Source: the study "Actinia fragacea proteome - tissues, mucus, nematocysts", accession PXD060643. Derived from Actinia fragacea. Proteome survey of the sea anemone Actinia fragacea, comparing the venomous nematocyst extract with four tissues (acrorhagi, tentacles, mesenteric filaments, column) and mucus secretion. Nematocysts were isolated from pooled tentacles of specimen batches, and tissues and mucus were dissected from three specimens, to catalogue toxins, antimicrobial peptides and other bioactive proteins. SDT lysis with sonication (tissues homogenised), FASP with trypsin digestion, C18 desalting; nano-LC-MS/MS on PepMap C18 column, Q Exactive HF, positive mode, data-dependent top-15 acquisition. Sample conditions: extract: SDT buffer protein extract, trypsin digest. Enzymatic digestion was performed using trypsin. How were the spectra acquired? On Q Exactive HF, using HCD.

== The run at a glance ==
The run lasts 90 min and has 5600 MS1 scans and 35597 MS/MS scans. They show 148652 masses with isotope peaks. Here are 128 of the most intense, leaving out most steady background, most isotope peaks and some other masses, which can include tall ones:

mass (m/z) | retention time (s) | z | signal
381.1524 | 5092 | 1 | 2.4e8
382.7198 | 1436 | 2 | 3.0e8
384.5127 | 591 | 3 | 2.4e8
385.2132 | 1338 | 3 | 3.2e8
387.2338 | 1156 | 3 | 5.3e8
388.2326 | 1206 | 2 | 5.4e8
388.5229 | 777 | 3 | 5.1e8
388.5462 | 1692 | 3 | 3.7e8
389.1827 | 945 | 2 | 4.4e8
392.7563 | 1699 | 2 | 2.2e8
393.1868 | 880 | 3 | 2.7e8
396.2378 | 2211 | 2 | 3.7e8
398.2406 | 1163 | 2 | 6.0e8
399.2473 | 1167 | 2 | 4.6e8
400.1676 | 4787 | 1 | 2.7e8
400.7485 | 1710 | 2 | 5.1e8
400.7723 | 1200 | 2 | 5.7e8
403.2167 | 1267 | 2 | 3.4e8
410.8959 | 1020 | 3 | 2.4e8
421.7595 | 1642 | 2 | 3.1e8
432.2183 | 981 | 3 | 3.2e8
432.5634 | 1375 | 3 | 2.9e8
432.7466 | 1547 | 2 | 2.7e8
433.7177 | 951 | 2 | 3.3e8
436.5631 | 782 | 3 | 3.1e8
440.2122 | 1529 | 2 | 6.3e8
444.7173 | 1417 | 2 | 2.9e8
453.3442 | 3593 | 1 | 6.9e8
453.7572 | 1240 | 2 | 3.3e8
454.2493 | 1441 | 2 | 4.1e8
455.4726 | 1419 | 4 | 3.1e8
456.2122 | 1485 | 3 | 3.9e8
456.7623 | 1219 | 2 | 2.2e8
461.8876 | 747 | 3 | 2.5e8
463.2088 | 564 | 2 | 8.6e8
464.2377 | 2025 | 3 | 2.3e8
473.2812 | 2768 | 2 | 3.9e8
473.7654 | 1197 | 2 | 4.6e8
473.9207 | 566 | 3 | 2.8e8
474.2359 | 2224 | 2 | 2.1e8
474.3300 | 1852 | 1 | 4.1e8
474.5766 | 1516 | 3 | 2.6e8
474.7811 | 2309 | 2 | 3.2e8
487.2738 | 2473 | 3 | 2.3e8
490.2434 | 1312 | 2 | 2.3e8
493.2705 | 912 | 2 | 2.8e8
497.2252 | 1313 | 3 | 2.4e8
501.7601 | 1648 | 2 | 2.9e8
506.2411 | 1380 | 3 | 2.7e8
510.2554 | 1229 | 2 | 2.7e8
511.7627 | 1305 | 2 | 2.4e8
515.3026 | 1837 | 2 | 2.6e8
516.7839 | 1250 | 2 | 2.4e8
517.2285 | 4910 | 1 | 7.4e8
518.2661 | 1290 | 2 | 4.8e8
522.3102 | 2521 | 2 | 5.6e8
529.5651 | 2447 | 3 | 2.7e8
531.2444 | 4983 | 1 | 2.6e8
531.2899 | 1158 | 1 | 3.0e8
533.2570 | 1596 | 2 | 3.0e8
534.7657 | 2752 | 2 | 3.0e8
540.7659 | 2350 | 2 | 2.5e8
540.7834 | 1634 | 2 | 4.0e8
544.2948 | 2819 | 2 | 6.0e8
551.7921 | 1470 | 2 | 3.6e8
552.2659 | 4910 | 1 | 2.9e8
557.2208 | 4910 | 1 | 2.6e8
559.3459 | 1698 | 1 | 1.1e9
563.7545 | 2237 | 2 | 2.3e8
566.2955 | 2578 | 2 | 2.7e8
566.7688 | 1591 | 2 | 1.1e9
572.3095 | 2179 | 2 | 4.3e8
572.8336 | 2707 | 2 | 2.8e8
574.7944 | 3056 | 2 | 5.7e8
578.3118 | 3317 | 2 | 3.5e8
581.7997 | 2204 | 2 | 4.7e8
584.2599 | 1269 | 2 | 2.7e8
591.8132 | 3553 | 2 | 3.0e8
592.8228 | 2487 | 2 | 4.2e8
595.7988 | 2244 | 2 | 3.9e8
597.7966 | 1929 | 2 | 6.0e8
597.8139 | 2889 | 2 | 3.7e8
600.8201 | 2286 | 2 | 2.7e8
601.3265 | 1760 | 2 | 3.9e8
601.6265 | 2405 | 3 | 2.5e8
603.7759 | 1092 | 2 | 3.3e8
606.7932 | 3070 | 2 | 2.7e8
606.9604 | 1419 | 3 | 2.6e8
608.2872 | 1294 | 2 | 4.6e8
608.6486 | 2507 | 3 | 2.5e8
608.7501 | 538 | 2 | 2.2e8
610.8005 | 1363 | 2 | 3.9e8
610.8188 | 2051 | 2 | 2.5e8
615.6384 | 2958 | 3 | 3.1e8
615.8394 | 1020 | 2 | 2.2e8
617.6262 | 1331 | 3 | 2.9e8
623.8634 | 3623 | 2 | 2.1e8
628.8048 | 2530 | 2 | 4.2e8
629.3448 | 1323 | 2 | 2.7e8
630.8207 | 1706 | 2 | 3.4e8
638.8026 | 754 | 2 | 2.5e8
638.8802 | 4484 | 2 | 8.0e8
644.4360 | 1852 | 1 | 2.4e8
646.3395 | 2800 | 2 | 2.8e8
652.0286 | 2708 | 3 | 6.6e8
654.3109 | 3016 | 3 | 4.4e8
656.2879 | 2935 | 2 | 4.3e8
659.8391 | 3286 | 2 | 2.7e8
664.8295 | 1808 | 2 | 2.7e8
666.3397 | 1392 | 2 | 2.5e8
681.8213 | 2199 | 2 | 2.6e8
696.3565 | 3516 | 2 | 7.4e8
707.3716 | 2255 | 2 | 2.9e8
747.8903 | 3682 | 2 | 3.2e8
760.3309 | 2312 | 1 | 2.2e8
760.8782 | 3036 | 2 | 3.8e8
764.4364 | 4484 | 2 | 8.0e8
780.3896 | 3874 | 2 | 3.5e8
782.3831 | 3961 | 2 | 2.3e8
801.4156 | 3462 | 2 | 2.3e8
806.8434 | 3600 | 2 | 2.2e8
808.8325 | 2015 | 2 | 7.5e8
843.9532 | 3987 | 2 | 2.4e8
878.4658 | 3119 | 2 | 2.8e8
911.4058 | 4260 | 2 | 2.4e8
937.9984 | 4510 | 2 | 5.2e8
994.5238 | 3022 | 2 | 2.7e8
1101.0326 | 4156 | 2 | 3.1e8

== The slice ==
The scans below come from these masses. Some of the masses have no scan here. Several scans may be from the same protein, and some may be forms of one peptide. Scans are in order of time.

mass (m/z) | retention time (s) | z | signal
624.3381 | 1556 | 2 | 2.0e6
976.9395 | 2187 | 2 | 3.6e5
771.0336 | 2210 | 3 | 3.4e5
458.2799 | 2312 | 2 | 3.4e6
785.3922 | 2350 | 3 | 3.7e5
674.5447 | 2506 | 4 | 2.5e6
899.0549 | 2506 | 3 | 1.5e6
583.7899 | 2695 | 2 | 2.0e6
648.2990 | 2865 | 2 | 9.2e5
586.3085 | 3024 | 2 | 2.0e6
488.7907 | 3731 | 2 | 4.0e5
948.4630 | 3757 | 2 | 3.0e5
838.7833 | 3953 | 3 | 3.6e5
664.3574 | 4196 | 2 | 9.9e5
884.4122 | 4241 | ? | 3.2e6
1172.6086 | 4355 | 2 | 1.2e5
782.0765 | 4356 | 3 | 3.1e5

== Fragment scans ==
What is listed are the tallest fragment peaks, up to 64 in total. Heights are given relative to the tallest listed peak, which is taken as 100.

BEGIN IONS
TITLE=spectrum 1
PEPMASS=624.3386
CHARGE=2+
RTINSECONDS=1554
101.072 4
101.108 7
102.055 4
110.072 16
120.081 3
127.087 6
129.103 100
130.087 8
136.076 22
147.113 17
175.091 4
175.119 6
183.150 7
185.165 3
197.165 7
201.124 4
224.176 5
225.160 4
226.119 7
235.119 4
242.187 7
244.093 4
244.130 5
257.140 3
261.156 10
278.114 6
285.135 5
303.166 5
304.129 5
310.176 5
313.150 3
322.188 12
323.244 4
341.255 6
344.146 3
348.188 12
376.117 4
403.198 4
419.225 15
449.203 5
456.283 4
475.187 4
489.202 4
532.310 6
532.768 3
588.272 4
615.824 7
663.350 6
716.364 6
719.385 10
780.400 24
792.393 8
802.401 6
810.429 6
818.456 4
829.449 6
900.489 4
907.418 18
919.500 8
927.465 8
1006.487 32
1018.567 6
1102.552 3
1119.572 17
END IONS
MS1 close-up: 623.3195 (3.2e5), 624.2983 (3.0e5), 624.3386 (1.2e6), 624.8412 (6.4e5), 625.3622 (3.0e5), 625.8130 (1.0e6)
Interpretation: KLVDEMIASNK
Reliability: confident
From: Glutaredoxin-like (LOC116298463, A0A6P8I2Q2, Actinia tenebrosa)
Interpreted peaks: 101.108 = a1+ | 102.055 = imm E | 129.103 = y1-H2O+ | 130.087 = y1-NH3+ | 147.113 = y1+ | 224.176 = b2-H2O+ | 225.160 = b2-NH3+ | 242.187 = b2+ | 244.130 = y2-NH3+ | 261.156 = y2+ | 323.244 = b3-H2O+ | 341.255 = b3+ | 344.146 = int(VDE) | 348.188 = y3+ | 376.117 = int(DEM) | 403.198 = int(MIAS) | 419.225 = y4+ | 456.283 = b4+ | 475.187 = int(VDEM) | 489.202 = int(DEMI) | 532.310 = y5+ | 615.824 = precursor-NH3++ | 663.350 = y6+ | 716.364 = b6+ | 792.393 = y7+ | 829.449 = b7+ | 900.489 = b8+ | 907.418 = y8+ | 1006.487 = y9+ | 1102.552 = y10-NH3+ | 1119.572 = y10+

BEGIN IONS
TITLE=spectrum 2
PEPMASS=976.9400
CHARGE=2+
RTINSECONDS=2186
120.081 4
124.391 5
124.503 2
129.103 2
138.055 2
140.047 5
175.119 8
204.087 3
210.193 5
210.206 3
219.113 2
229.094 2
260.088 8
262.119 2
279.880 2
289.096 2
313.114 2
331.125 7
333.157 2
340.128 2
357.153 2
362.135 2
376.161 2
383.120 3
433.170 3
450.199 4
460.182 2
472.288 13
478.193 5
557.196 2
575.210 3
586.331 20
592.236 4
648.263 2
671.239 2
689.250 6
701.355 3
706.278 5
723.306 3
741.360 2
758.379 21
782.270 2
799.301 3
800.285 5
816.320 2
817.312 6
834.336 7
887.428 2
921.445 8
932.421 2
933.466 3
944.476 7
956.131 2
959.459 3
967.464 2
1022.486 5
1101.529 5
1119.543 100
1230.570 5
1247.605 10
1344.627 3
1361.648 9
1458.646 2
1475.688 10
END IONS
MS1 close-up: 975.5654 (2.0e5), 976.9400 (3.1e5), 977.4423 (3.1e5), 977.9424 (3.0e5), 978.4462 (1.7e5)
Interpretation: SGDAFNNQPTYGDNPSIR
Reliability: confident
From: Uncharacterized protein LOC116308509 (LOC116308509, A0A6P8J460, Actinia tenebrosa)
Interpreted peaks: 120.081 = imm F | 175.119 = y1+ | 219.113 = int(AF) | 229.094 = int(NN) | 260.088 = b3+ | 262.119 = int(FN) | 313.114 = b4-H2O+ | 331.125 = b4+ | 333.157 = int(AFN) | 357.153 = int(NNQ) | 376.161 = int(FNN) | 450.199 = a5+ | 460.182 = b5-H2O+ | 472.288 = y4+ | 478.193 = b5+ | 575.210 = b6-NH3+ | 586.331 = y5+ | 592.236 = b6+ | 648.263 = int(PTYGDN) | 689.250 = b7-NH3+ | 701.355 = y6+ | 706.278 = b7+ | 741.360 = y7-NH3+ | 758.379 = y7+ | 816.320 = b8-H2O+ | 817.312 = b8-NH3+ | 834.336 = b8+ | 921.445 = y8+ | 1022.486 = y9+ | 1101.529 = y10-H2O+ | 1119.543 = y10+ | 1230.570 = y11-NH3+ | 1247.605 = y11+ | 1344.627 = y12-NH3+ | 1361.648 = y12+ | 1475.688 = y13+

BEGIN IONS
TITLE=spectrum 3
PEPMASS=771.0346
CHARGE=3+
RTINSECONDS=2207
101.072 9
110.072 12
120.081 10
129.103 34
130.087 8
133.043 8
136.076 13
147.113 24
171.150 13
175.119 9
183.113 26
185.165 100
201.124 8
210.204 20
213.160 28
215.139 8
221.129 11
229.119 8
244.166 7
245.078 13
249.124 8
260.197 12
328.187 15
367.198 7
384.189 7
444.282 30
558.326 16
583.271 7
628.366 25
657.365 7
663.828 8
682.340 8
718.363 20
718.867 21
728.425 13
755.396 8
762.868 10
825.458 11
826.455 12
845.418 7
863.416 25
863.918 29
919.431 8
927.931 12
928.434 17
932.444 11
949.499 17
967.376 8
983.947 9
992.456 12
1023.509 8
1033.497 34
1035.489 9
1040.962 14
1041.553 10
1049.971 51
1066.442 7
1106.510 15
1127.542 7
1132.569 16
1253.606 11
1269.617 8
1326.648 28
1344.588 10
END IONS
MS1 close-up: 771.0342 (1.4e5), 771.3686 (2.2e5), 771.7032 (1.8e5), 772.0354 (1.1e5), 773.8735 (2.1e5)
Interpretation: unidentified

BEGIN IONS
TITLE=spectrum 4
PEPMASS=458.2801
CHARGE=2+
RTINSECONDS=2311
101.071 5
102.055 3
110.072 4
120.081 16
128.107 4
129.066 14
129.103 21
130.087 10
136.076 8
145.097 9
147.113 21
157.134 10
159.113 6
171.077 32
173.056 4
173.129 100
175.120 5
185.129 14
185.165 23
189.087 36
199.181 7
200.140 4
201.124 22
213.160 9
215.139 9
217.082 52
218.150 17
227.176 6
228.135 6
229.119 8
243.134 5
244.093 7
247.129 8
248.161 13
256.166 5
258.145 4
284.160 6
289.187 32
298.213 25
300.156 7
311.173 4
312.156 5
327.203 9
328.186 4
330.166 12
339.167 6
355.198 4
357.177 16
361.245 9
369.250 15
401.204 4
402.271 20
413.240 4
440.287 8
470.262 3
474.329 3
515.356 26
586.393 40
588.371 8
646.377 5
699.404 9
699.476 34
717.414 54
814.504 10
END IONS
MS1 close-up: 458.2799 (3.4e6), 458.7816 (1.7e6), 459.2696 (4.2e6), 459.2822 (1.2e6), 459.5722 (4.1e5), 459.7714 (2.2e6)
Interpretation: TDLPTKIK
Reliability: possible
From: Coiled-coil domain-containing protein 137-like (LOC116298915, A0A6P8IDB4, Actinia tenebrosa), if the peptide is right
Interpreted peaks: 129.103 = y1-H2O+ | 130.087 = y1-NH3+ | 147.113 = y1+ | 189.087 = a2+ | 217.082 = b2+ | 312.156 = b3-H2O+ | 327.203 = int(PTK) | 330.166 = b3+ | 440.287 = int(LPTK) | 586.393 = y5+ | 699.476 = y6+ | 814.504 = y7+

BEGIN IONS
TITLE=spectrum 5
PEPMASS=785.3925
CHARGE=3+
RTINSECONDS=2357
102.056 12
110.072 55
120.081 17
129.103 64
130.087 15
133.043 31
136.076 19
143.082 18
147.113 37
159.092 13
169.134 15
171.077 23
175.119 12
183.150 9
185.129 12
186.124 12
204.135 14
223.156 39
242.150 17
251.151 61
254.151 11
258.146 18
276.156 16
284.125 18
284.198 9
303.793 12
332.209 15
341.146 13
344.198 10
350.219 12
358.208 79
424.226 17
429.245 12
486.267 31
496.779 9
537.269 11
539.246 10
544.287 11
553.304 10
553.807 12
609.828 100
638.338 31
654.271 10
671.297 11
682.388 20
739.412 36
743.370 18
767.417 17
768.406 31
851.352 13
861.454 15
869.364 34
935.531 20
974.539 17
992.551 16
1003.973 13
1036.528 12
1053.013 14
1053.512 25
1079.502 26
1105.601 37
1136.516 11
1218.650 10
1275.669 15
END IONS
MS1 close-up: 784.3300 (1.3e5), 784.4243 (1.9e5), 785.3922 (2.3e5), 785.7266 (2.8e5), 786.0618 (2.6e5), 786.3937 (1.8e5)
Interpretation: GP(ox)P(ox)GPTGDTGPIGP(ox)P(ox)GPVGPVGPQGK
Reliability: likely
From: Collagen alpha-1(I) chain-like (LOC116308258, A0A6P8J9T5, Actinia tenebrosa), if the peptide is right
Interpreted peaks: 129.103 = y1-H2O+ | 130.087 = y1-NH3+ | 143.082 = a2+ | 147.113 = y1+ | 171.077 = b2+ | 186.124 = y2-H2O+ | 204.135 = y2+ | 254.151 = int(GPV) | 284.125 = b3+ | 341.146 = b4+ | 429.245 = y4+ | 486.267 = y5+ | 496.779 = y11++ | 537.269 = int(P(ox)P(ox)GPVG) | 539.246 = b6+ | 553.304 = y12++ | 553.807 = y12++ 13C | 609.828 = y13++ | 638.338 = y14++ | 682.388 = y7+ | 739.412 = y8+ | 851.352 = b10-H2O+ | 869.364 = b10+ | 935.531 = y10+ | 992.551 = y11+ | 1079.502 = b12+ | 1105.601 = y12+ | 1136.516 = b13+ | 1218.650 = y13+ | 1275.669 = y14+

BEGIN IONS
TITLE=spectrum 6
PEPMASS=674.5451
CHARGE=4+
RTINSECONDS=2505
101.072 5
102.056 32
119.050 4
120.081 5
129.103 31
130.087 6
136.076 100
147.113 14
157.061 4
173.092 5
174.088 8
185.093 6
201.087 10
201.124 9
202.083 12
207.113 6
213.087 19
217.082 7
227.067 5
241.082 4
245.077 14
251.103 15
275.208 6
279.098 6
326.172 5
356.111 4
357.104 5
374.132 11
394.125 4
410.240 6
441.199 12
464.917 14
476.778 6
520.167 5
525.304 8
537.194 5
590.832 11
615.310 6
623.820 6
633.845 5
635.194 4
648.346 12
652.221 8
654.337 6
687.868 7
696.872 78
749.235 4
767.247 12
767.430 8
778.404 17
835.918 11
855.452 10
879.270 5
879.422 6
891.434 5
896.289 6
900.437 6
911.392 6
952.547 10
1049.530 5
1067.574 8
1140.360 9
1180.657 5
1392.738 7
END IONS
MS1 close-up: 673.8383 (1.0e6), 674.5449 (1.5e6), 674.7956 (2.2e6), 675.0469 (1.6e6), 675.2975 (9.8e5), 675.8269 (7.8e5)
Interpretation: NSGDYDDEEDYPDLDGKLESYKK
Reliability: confident
From: Allograft inflammatory factor 1-like isoform X1 (LOC116296482, A0A6P8I5U8, Actinia tenebrosa)
Interpreted peaks: 102.056 = imm E | 129.103 = y1-H2O+ | 130.087 = y1-NH3+ | 136.076 = imm Y | 147.113 = y1+ | 174.088 = a2+ | 185.093 = int(PD-CO) | 202.083 = b2+ | 213.087 = int(PD) | 217.082 = int(ES) | 227.067 = int(DE-H2O) | 245.077 = int(DE) | 251.103 = int(SY) | 275.208 = y2+ | 279.098 = int(DY) | 326.172 = int(PDL) | 357.104 = b4-NH3+ | 374.132 = b4+ | 394.125 = int(DYD) | 441.199 = int(PDLD) | 464.917 = y12+++ | 476.778 = y8++ | 520.167 = b5-NH3+ | 525.304 = y4+ | 537.194 = b5+ | 590.832 = y10++ | 635.194 = b6-NH3+ | 648.346 = y11++ | 652.221 = b6+ | 687.868 = y12-H2O++ | 696.872 = y12++ | 749.235 = b7-H2O+ | 767.247 = b7+ | 767.430 = y6+ | 778.404 = y13++ | 835.918 = y14++ | 879.270 = b8-NH3+ | 891.434 = y15-H2O++ | 896.289 = b8+ | 900.437 = y15++ | 952.547 = y8+ | 1067.574 = y9+ | 1140.360 = b10+ | 1180.657 = y10+ | 1392.738 = y12+

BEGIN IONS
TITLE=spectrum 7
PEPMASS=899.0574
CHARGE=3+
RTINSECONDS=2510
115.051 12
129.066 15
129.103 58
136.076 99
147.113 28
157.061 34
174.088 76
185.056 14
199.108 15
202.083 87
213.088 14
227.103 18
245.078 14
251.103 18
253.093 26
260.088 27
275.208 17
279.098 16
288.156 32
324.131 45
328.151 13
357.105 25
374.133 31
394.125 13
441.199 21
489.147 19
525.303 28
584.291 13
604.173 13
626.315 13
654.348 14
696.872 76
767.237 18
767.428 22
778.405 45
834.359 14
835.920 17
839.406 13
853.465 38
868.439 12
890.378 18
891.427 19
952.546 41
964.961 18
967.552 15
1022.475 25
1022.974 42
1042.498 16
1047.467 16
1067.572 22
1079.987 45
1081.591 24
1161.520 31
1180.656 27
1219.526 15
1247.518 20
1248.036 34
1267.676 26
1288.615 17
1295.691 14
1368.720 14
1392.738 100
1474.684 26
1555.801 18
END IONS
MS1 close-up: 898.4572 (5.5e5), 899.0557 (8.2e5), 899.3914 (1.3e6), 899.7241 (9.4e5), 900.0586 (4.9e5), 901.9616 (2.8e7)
The same neutral mass as scan 6, in a different charge state and at about the same time. Shared peaks include scan 6's y6+, y8+, y9+, y10+, y12+, y12++, y13++ and y14++.
Interpretation: NSGDYDDEEDYPDLDGKLESYKK
Reliability: confident
From: Allograft inflammatory factor 1-like isoform X1 (LOC116296482, A0A6P8I5U8, Actinia tenebrosa)
Interpreted peaks: 129.103 = y1-H2O+ | 136.076 = imm Y | 147.113 = y1+ | 174.088 = a2+ | 185.056 = b2-NH3+ | 202.083 = b2+ | 213.088 = int(PD) | 245.078 = int(DE) | 251.103 = int(SY) | 260.088 = int(SGD) | 275.208 = y2+ | 279.098 = int(DY) | 357.105 = b4-NH3+ | 374.133 = b4+ | 394.125 = int(DYD) | 441.199 = int(PDLD) | 489.147 = int(DDEE) | 525.303 = y4+ | 626.315 = int(PDLDGK) | 654.348 = y5+ | 696.872 = y12++ | 767.428 = y6+ | 778.405 = y13++ | 835.920 = y14++ | 891.427 = y15-H2O++ | 952.546 = y8+ | 964.961 = y16++ | 1022.475 = y17++ | 1022.974 = y17++ 13C | 1067.572 = y9+ | 1079.987 = y18++ | 1161.520 = y19++ | 1180.656 = y10+ | 1295.691 = y11+ | 1392.738 = y12+ | 1555.801 = y13+

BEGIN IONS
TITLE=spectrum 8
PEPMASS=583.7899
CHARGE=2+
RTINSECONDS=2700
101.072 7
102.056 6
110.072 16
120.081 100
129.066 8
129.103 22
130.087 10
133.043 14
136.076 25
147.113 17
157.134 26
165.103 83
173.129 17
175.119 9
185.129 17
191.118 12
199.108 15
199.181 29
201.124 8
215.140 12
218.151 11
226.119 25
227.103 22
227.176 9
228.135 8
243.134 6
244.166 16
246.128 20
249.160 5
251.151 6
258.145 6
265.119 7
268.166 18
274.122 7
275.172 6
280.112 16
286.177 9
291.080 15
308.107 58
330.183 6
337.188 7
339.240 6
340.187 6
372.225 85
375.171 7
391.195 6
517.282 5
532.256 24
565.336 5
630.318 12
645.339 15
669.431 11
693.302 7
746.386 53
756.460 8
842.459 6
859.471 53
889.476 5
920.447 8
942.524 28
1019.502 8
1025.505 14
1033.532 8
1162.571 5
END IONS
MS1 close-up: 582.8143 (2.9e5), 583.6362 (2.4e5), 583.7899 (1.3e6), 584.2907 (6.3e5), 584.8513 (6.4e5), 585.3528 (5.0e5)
Interpretation: FC(cam)ITLC(cam)PQK
Reliability: confident
From: Formin-like protein 5 isoform X1 (LOC116293470, A0A6P8HNY8, Actinia tenebrosa)
Interpreted peaks: 101.072 = imm Q | 120.081 = imm F | 129.103 = y1-H2O+ | 130.087 = y1-NH3+ | 133.043 = imm C(cam) | 147.113 = y1+ | 215.140 = int(IT) | 226.119 = int(PQ) | 246.128 = int(C(cam)I-CO) | 258.145 = y2-NH3+ | 274.122 = int(C(cam)I) | 275.172 = y2+ | 280.112 = a2+ | 308.107 = b2+ | 372.225 = y3+ | 375.171 = int(C(cam)IT) | 532.256 = y4+ | 645.339 = y5+ | 746.386 = y6+ | 859.471 = y7+ | 1019.502 = y8+

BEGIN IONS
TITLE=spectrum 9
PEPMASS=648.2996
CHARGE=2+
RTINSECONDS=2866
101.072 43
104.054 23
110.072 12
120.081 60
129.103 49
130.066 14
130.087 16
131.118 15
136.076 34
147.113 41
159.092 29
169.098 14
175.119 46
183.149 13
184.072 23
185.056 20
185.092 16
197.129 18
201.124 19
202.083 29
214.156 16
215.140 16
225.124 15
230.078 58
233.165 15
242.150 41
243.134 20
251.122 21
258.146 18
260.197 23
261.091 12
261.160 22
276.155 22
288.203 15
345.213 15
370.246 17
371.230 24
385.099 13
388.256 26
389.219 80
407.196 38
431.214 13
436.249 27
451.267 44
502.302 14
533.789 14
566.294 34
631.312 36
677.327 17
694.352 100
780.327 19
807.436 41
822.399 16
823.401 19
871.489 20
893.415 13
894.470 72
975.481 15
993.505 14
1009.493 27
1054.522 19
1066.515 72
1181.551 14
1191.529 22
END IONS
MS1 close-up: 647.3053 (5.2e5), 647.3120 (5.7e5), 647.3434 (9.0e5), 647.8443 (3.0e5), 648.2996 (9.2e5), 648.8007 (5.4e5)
Interpretation: NDGDSIQDYLR
Reliability: confident
From: Glutaredoxin-like (LOC116298463, A0A6P8I2Q2, Actinia tenebrosa)
Interpreted peaks: 101.072 = imm Q | 136.076 = imm Y | 175.119 = y1+ | 202.083 = a2+ | 230.078 = b2+ | 288.203 = y2+ | 385.099 = b4-NH3+ | 451.267 = y3+ | 566.294 = y4+ | 677.327 = y5-NH3+ | 694.352 = y5+ | 807.436 = y6+ | 894.470 = y7+ | 1009.493 = y8+ | 1066.515 = y9+ | 1181.551 = y10+

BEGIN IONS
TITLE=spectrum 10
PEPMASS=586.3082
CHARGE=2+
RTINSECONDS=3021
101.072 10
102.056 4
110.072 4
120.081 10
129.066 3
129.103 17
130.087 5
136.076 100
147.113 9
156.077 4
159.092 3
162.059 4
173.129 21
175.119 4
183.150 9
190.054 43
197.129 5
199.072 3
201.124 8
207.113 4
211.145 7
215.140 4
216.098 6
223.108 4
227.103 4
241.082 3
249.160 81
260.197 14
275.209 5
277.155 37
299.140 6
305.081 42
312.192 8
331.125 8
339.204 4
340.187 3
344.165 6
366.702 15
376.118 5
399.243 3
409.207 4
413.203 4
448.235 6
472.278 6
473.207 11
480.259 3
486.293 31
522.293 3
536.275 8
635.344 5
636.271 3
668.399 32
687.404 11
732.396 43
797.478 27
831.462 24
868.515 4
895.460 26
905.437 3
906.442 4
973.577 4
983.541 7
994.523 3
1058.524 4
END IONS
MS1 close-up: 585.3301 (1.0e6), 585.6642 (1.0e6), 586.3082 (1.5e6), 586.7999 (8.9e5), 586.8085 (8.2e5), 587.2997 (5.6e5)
Interpretation: no confident match

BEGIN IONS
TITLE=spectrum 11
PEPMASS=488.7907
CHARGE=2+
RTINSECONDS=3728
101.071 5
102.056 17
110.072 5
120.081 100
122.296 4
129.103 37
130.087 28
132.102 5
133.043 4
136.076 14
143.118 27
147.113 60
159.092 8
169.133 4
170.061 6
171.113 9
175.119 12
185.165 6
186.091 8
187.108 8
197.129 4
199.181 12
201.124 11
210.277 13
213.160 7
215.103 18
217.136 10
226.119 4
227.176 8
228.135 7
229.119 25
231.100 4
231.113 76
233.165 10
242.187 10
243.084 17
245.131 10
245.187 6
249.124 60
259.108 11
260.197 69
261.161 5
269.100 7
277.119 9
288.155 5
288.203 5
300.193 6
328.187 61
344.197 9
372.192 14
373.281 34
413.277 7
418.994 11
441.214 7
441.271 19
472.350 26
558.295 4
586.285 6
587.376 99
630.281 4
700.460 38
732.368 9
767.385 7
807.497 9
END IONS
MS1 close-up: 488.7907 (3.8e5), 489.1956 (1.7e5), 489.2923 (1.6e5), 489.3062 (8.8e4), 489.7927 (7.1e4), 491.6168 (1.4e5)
Interpretation: EFIDVILK
Reliability: probable
From: Synembryn-A-like (LOC116297492, A0A6P8I1D7, Actinia tenebrosa)
Interpreted peaks: 102.056 = a1+ | 120.081 = imm F | 129.103 = y1-H2O+ | 130.087 = y1-NH3+ | 147.113 = y1+ | 185.165 = int(VI-CO) | 187.108 = int(DV-CO) | 199.181 = int(IL-CO) | 201.124 = int(ID-CO) | 213.160 = int(VI) | 215.103 = int(DV) | 227.176 = int(IL) | 229.119 = int(ID) | 233.165 = int(FI-CO) | 242.187 = y2-H2O+ | 249.124 = a2+ | 259.108 = b2-H2O+ | 260.197 = y2+ | 261.161 = int(FI) | 277.119 = b2+ | 328.187 = int(IDV) | 372.192 = b3-H2O+ | 373.281 = y3+ | 441.271 = int(IDVI) | 472.350 = y4+ | 586.285 = b5-H2O+ | 587.376 = y5+ | 700.460 = y6+

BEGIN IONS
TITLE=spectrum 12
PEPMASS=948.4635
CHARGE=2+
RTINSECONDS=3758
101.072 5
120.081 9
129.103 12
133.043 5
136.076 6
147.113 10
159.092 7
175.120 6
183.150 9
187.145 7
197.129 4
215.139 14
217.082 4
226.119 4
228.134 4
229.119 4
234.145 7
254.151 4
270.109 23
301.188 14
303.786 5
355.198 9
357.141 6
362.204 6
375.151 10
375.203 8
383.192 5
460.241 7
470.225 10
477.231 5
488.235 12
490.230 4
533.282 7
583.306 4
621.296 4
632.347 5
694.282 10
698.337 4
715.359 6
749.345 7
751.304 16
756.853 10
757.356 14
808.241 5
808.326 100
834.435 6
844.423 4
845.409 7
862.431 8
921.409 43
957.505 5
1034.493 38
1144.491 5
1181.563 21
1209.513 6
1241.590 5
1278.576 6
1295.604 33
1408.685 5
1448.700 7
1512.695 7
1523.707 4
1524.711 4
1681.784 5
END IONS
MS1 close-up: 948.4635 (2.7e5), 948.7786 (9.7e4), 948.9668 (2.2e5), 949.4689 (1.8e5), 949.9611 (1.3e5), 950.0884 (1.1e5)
Interpretation: ITGTDINFLIGGGC(cam)DQSK
Reliability: confident
From: Uncharacterized protein LOC116308509 (LOC116308509, A0A6P8J460, Actinia tenebrosa)
Interpreted peaks: 101.072 = imm Q | 120.081 = imm F | 129.103 = y1-H2O+ | 133.043 = imm C(cam) | 147.113 = y1+ | 187.145 = a2+ | 197.129 = b2-H2O+ | 215.139 = b2+ | 217.082 = int(TD) | 228.134 = int(IN) | 229.119 = int(DI) | 234.145 = y2+ | 254.151 = b3-H2O+ | 355.198 = b4-H2O+ | 362.204 = y3+ | 375.151 = int(TGTD) | 375.203 = int(INF) | 460.241 = a5+ | 470.225 = b5-H2O+ | 477.231 = y4+ | 488.235 = b5+ | 490.230 = int(DINF) | 583.306 = b6-H2O+ | 694.282 = y6+ | 698.337 = b7-NH3+ | 715.359 = b7+ | 751.304 = y7+ | 808.326 = y8+ | 834.435 = a8+ | 844.423 = b8-H2O+ | 845.409 = b8-NH3+ | 862.431 = b8+ | 921.409 = y9+ | 957.505 = b9-H2O+ | 1034.493 = y10+ | 1181.563 = y11+ | 1278.576 = y12-NH3+ | 1295.604 = y12+ | 1408.685 = y13+ | 1523.707 = y14+ | 1524.711 = y14+ 13C | 1681.784 = y16+

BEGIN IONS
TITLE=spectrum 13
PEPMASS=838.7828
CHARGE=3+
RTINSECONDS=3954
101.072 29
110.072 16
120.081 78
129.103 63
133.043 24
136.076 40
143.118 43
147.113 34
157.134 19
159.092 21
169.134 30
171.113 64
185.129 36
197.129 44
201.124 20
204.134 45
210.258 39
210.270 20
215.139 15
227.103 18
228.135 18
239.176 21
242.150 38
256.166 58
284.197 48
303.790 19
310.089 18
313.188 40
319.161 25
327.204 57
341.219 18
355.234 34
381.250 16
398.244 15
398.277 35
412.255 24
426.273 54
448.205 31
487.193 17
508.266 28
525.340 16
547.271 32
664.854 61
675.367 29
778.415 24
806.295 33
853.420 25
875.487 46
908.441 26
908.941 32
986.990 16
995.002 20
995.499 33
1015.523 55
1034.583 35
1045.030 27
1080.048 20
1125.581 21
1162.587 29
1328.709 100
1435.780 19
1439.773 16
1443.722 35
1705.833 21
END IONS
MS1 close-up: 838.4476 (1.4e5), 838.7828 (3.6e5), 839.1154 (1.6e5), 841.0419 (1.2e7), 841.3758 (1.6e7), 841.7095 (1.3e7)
Interpretation: VALAAVGVQNFDPNEISLKVEDGK picked at isotope +1
Reliability: likely
Next best: VALAAVGVQN(deam)FDPNEISLKVEDGK (unlikely)
Either deamidation, or the instrument picked a heavier isotope.
From: Protein lethal(2)essential for life-like (LOC116299494, A0A6P8I5Z7, Actinia tenebrosa)
Interpreted peaks (top candidate): 101.072 = imm Q | 120.081 = imm F | 129.103 = y1-H2O+ | 143.118 = a2+ | 147.113 = y1+ | 157.134 = int(AL-CO) | 171.113 = b2+ | 185.129 = int(AL) | 201.124 = int(IS) | 204.134 = y2+ | 228.135 = int(VQ) | 242.150 = int(AAV) | 256.166 = int(ALA) | 284.197 = b3+ | 319.161 = y3+ | 327.204 = int(ALAA) | 355.234 = b4+ | 398.277 = a5+ | 426.273 = b5+ | 448.205 = y4+ | 525.340 = b6+ | 547.271 = y5+ | 664.854 = y12++ | 675.367 = y6+ | 875.487 = y8+ | 908.441 = y16-NH3++ | 908.941 = y16-NH3++ 13C | 995.002 = y18++ | 995.499 = y18++ 13C | 1080.048 = y20++ | 1328.709 = y12+ | 1443.722 = y13+

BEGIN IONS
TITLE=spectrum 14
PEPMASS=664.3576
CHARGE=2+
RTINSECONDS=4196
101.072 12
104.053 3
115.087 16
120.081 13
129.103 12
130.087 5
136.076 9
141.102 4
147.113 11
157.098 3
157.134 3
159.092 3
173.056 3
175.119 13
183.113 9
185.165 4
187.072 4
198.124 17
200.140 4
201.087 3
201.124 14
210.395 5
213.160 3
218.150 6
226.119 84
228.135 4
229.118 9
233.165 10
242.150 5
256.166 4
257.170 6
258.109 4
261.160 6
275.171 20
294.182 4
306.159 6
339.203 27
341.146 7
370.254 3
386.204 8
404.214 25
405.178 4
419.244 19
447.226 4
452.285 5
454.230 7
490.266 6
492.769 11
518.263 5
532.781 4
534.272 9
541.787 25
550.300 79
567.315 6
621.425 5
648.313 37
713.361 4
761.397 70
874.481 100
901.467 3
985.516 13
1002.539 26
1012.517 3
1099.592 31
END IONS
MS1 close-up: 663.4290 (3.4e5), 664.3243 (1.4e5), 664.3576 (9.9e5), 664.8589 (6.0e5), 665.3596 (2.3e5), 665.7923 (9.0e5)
Interpretation: LDPQLLNDLMR
Reliability: confident
From: Neurocalcin homolog (LOC116302486, A0A6P8IL09, Actinia tenebrosa)
Interpreted peaks: 101.072 = imm Q | 104.053 = imm M | 175.119 = y1+ | 198.124 = int(PQ-CO) | 200.140 = int(LN-CO) | 201.124 = a2+ | 226.119 = int(PQ) | 228.135 = int(LN) | 229.118 = b2+ | 242.150 = int(QL) | 306.159 = y2+ | 339.203 = int(PQL) | 341.146 = int(DPQ) | 419.244 = y3+ | 452.285 = int(PQLL) | 454.230 = b4+ | 492.769 = y8-H2O++ | 534.272 = y4+ | 541.787 = y9-NH3++ | 550.300 = y9++ | 567.315 = b5+ | 648.313 = y5+ | 761.397 = y6+ | 874.481 = y7+ | 985.516 = y8-NH3+ | 1002.539 = y8+ | 1099.592 = y9+

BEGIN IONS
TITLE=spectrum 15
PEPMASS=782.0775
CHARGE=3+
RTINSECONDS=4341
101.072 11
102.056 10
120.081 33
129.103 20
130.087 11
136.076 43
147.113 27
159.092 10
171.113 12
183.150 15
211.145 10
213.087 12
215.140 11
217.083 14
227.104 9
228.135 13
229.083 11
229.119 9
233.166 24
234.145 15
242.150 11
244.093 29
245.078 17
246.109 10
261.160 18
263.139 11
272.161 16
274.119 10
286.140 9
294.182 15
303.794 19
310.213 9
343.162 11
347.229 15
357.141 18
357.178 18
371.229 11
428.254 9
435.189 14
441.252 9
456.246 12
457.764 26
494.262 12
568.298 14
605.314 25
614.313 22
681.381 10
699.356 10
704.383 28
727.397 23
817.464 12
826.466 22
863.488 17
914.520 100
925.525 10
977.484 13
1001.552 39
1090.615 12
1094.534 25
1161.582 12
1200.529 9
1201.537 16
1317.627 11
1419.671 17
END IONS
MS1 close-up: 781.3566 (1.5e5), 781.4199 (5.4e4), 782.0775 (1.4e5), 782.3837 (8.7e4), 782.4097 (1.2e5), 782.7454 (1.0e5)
Interpretation: LGGEVSALVVGSNC(cam)SPIVEELSK
Reliability: likely
Interpreted peaks: 102.056 = imm E | 129.103 = y1-H2O+ | 130.087 = y1-NH3+ | 147.113 = y1+ | 171.113 = b2+ | 183.150 = int(PI-CO) | 211.145 = int(PI) | 228.135 = b3+ | 229.119 = int(EV) | 234.145 = y2+ | 244.093 = int(GGE) | 272.161 = int(SAL) | 286.140 = int(GEV) | 310.213 = int(PIV) | 343.162 = int(GGEV) | 347.229 = y3+ | 357.178 = b4+ | 371.229 = int(VSAL) | 428.254 = a5+ | 456.246 = b5+ | 457.764 = y8++ | 568.298 = int(PIVEE) | 605.314 = y5+ | 614.313 = b7+ | 681.381 = int(PIVEEL) | 704.383 = y6+ | 727.397 = b8+ | 817.464 = y7+ | 826.466 = b9+ | 914.520 = y8+ | 1001.552 = y9+ | 1161.582 = y10+ | 1419.671 = y13+

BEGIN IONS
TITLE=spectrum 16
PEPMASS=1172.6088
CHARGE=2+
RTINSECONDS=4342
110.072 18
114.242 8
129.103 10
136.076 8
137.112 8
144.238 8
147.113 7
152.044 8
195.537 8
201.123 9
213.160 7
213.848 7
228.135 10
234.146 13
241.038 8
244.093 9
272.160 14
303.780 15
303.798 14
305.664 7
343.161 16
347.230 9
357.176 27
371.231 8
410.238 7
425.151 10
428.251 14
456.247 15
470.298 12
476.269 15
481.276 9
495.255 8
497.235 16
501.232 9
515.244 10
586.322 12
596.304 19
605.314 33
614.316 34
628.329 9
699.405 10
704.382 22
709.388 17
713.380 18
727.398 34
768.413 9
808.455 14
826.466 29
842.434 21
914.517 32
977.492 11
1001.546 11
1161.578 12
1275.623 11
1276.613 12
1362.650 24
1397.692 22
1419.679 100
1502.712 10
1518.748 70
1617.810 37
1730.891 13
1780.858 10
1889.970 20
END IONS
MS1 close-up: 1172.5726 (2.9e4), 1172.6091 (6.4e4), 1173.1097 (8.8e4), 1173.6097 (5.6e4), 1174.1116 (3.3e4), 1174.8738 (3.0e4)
Interpretation: LGGEVSALVVGSNC(cam)SPIVEELSK
Reliability: likely
Interpreted peaks: 129.103 = y1-H2O+ | 147.113 = y1+ | 201.123 = int(LS) | 213.160 = int(LV) | 228.135 = b3+ | 234.146 = y2+ | 244.093 = int(GGE) | 272.160 = int(SAL) | 343.161 = int(GGEV) | 347.230 = y3+ | 357.176 = b4+ | 371.231 = int(VSAL) | 428.251 = a5+ | 456.247 = b5+ | 476.269 = y4+ | 586.322 = a7+ | 596.304 = b7-H2O+ | 605.314 = y5+ | 614.316 = b7+ | 699.405 = a8+ | 704.382 = y6+ | 709.388 = b8-H2O+ | 727.398 = b8+ | 808.455 = b9-H2O+ | 826.466 = b9+ | 914.517 = y8+ | 1001.546 = y9+ | 1161.578 = y10+ | 1275.623 = y11+ | 1362.650 = y12+ | 1419.679 = y13+ | 1518.748 = y14+ | 1617.810 = y15+ | 1730.891 = y16+

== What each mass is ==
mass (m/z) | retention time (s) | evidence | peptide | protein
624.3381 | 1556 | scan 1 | KLVDEMIASNK | Glutaredoxin-like (A0A6P8I2Q2)
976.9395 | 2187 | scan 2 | SGDAFNNQPTYGDNPSIR | Uncharacterized protein LOC116308509 (A0A6P8J460)
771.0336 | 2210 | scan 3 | no label | -
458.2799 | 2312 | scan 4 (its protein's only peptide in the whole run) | TDLPTKIK (uncertain) | Coiled-coil domain-containing protein 137-like (A0A6P8IDB4), if the peptide is right (rests on one peptide)
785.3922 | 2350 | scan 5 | GP(ox)P(ox)GPTGDTGPIGP(ox)P(ox)GPVGPVGPQGK (uncertain) | Collagen alpha-1(I) chain-like (A0A6P8J9T5), if the peptide is right
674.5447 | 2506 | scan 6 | NSGDYDDEEDYPDLDGKLESYKK | Allograft inflammatory factor 1-like isoform X1 (A0A6P8I5U8)
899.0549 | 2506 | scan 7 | NSGDYDDEEDYPDLDGKLESYKK | Allograft inflammatory factor 1-like isoform X1 (A0A6P8I5U8)
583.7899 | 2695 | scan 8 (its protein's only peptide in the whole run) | FC(cam)ITLC(cam)PQK | Formin-like protein 5 isoform X1 (A0A6P8HNY8) (rests on one peptide)
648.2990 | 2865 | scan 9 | NDGDSIQDYLR | Glutaredoxin-like (A0A6P8I2Q2)
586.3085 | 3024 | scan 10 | no label | -
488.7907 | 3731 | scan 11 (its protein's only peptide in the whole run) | EFIDVILK | Synembryn-A-like (A0A6P8I1D7) (rests on one peptide)
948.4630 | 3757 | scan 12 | ITGTDINFLIGGGC(cam)DQSK | Uncharacterized protein LOC116308509 (A0A6P8J460)
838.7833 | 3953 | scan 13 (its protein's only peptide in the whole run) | VALAAVGVQNFDPNEISLKVEDGK picked at isotope +1 (uncertain) | Protein lethal(2)essential for life-like (A0A6P8I5Z7) (rests on one peptide)
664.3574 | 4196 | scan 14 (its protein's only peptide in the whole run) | LDPQLLNDLMR | Neurocalcin homolog (A0A6P8IL09) (rests on one peptide)
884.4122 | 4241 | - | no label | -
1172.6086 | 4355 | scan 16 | LGGEVSALVVGSNC(cam)SPIVEELSK (uncertain) | -
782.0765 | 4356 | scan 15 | LGGEVSALVVGSNC(cam)SPIVEELSK (uncertain) | -

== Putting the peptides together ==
- Scans 1 and 9: 2 peptides of Glutaredoxin-like (LOC116298463, A0A6P8I2Q2, Actinia tenebrosa). These scans cover residues 15-25 and 61-71 of its 114 residues.
- Scans 2 and 12: 2 peptides of Uncharacterized protein LOC116308509 (LOC116308509, A0A6P8J460, Actinia tenebrosa). These scans cover residues 41-58 and 104-121 of its 320 residues.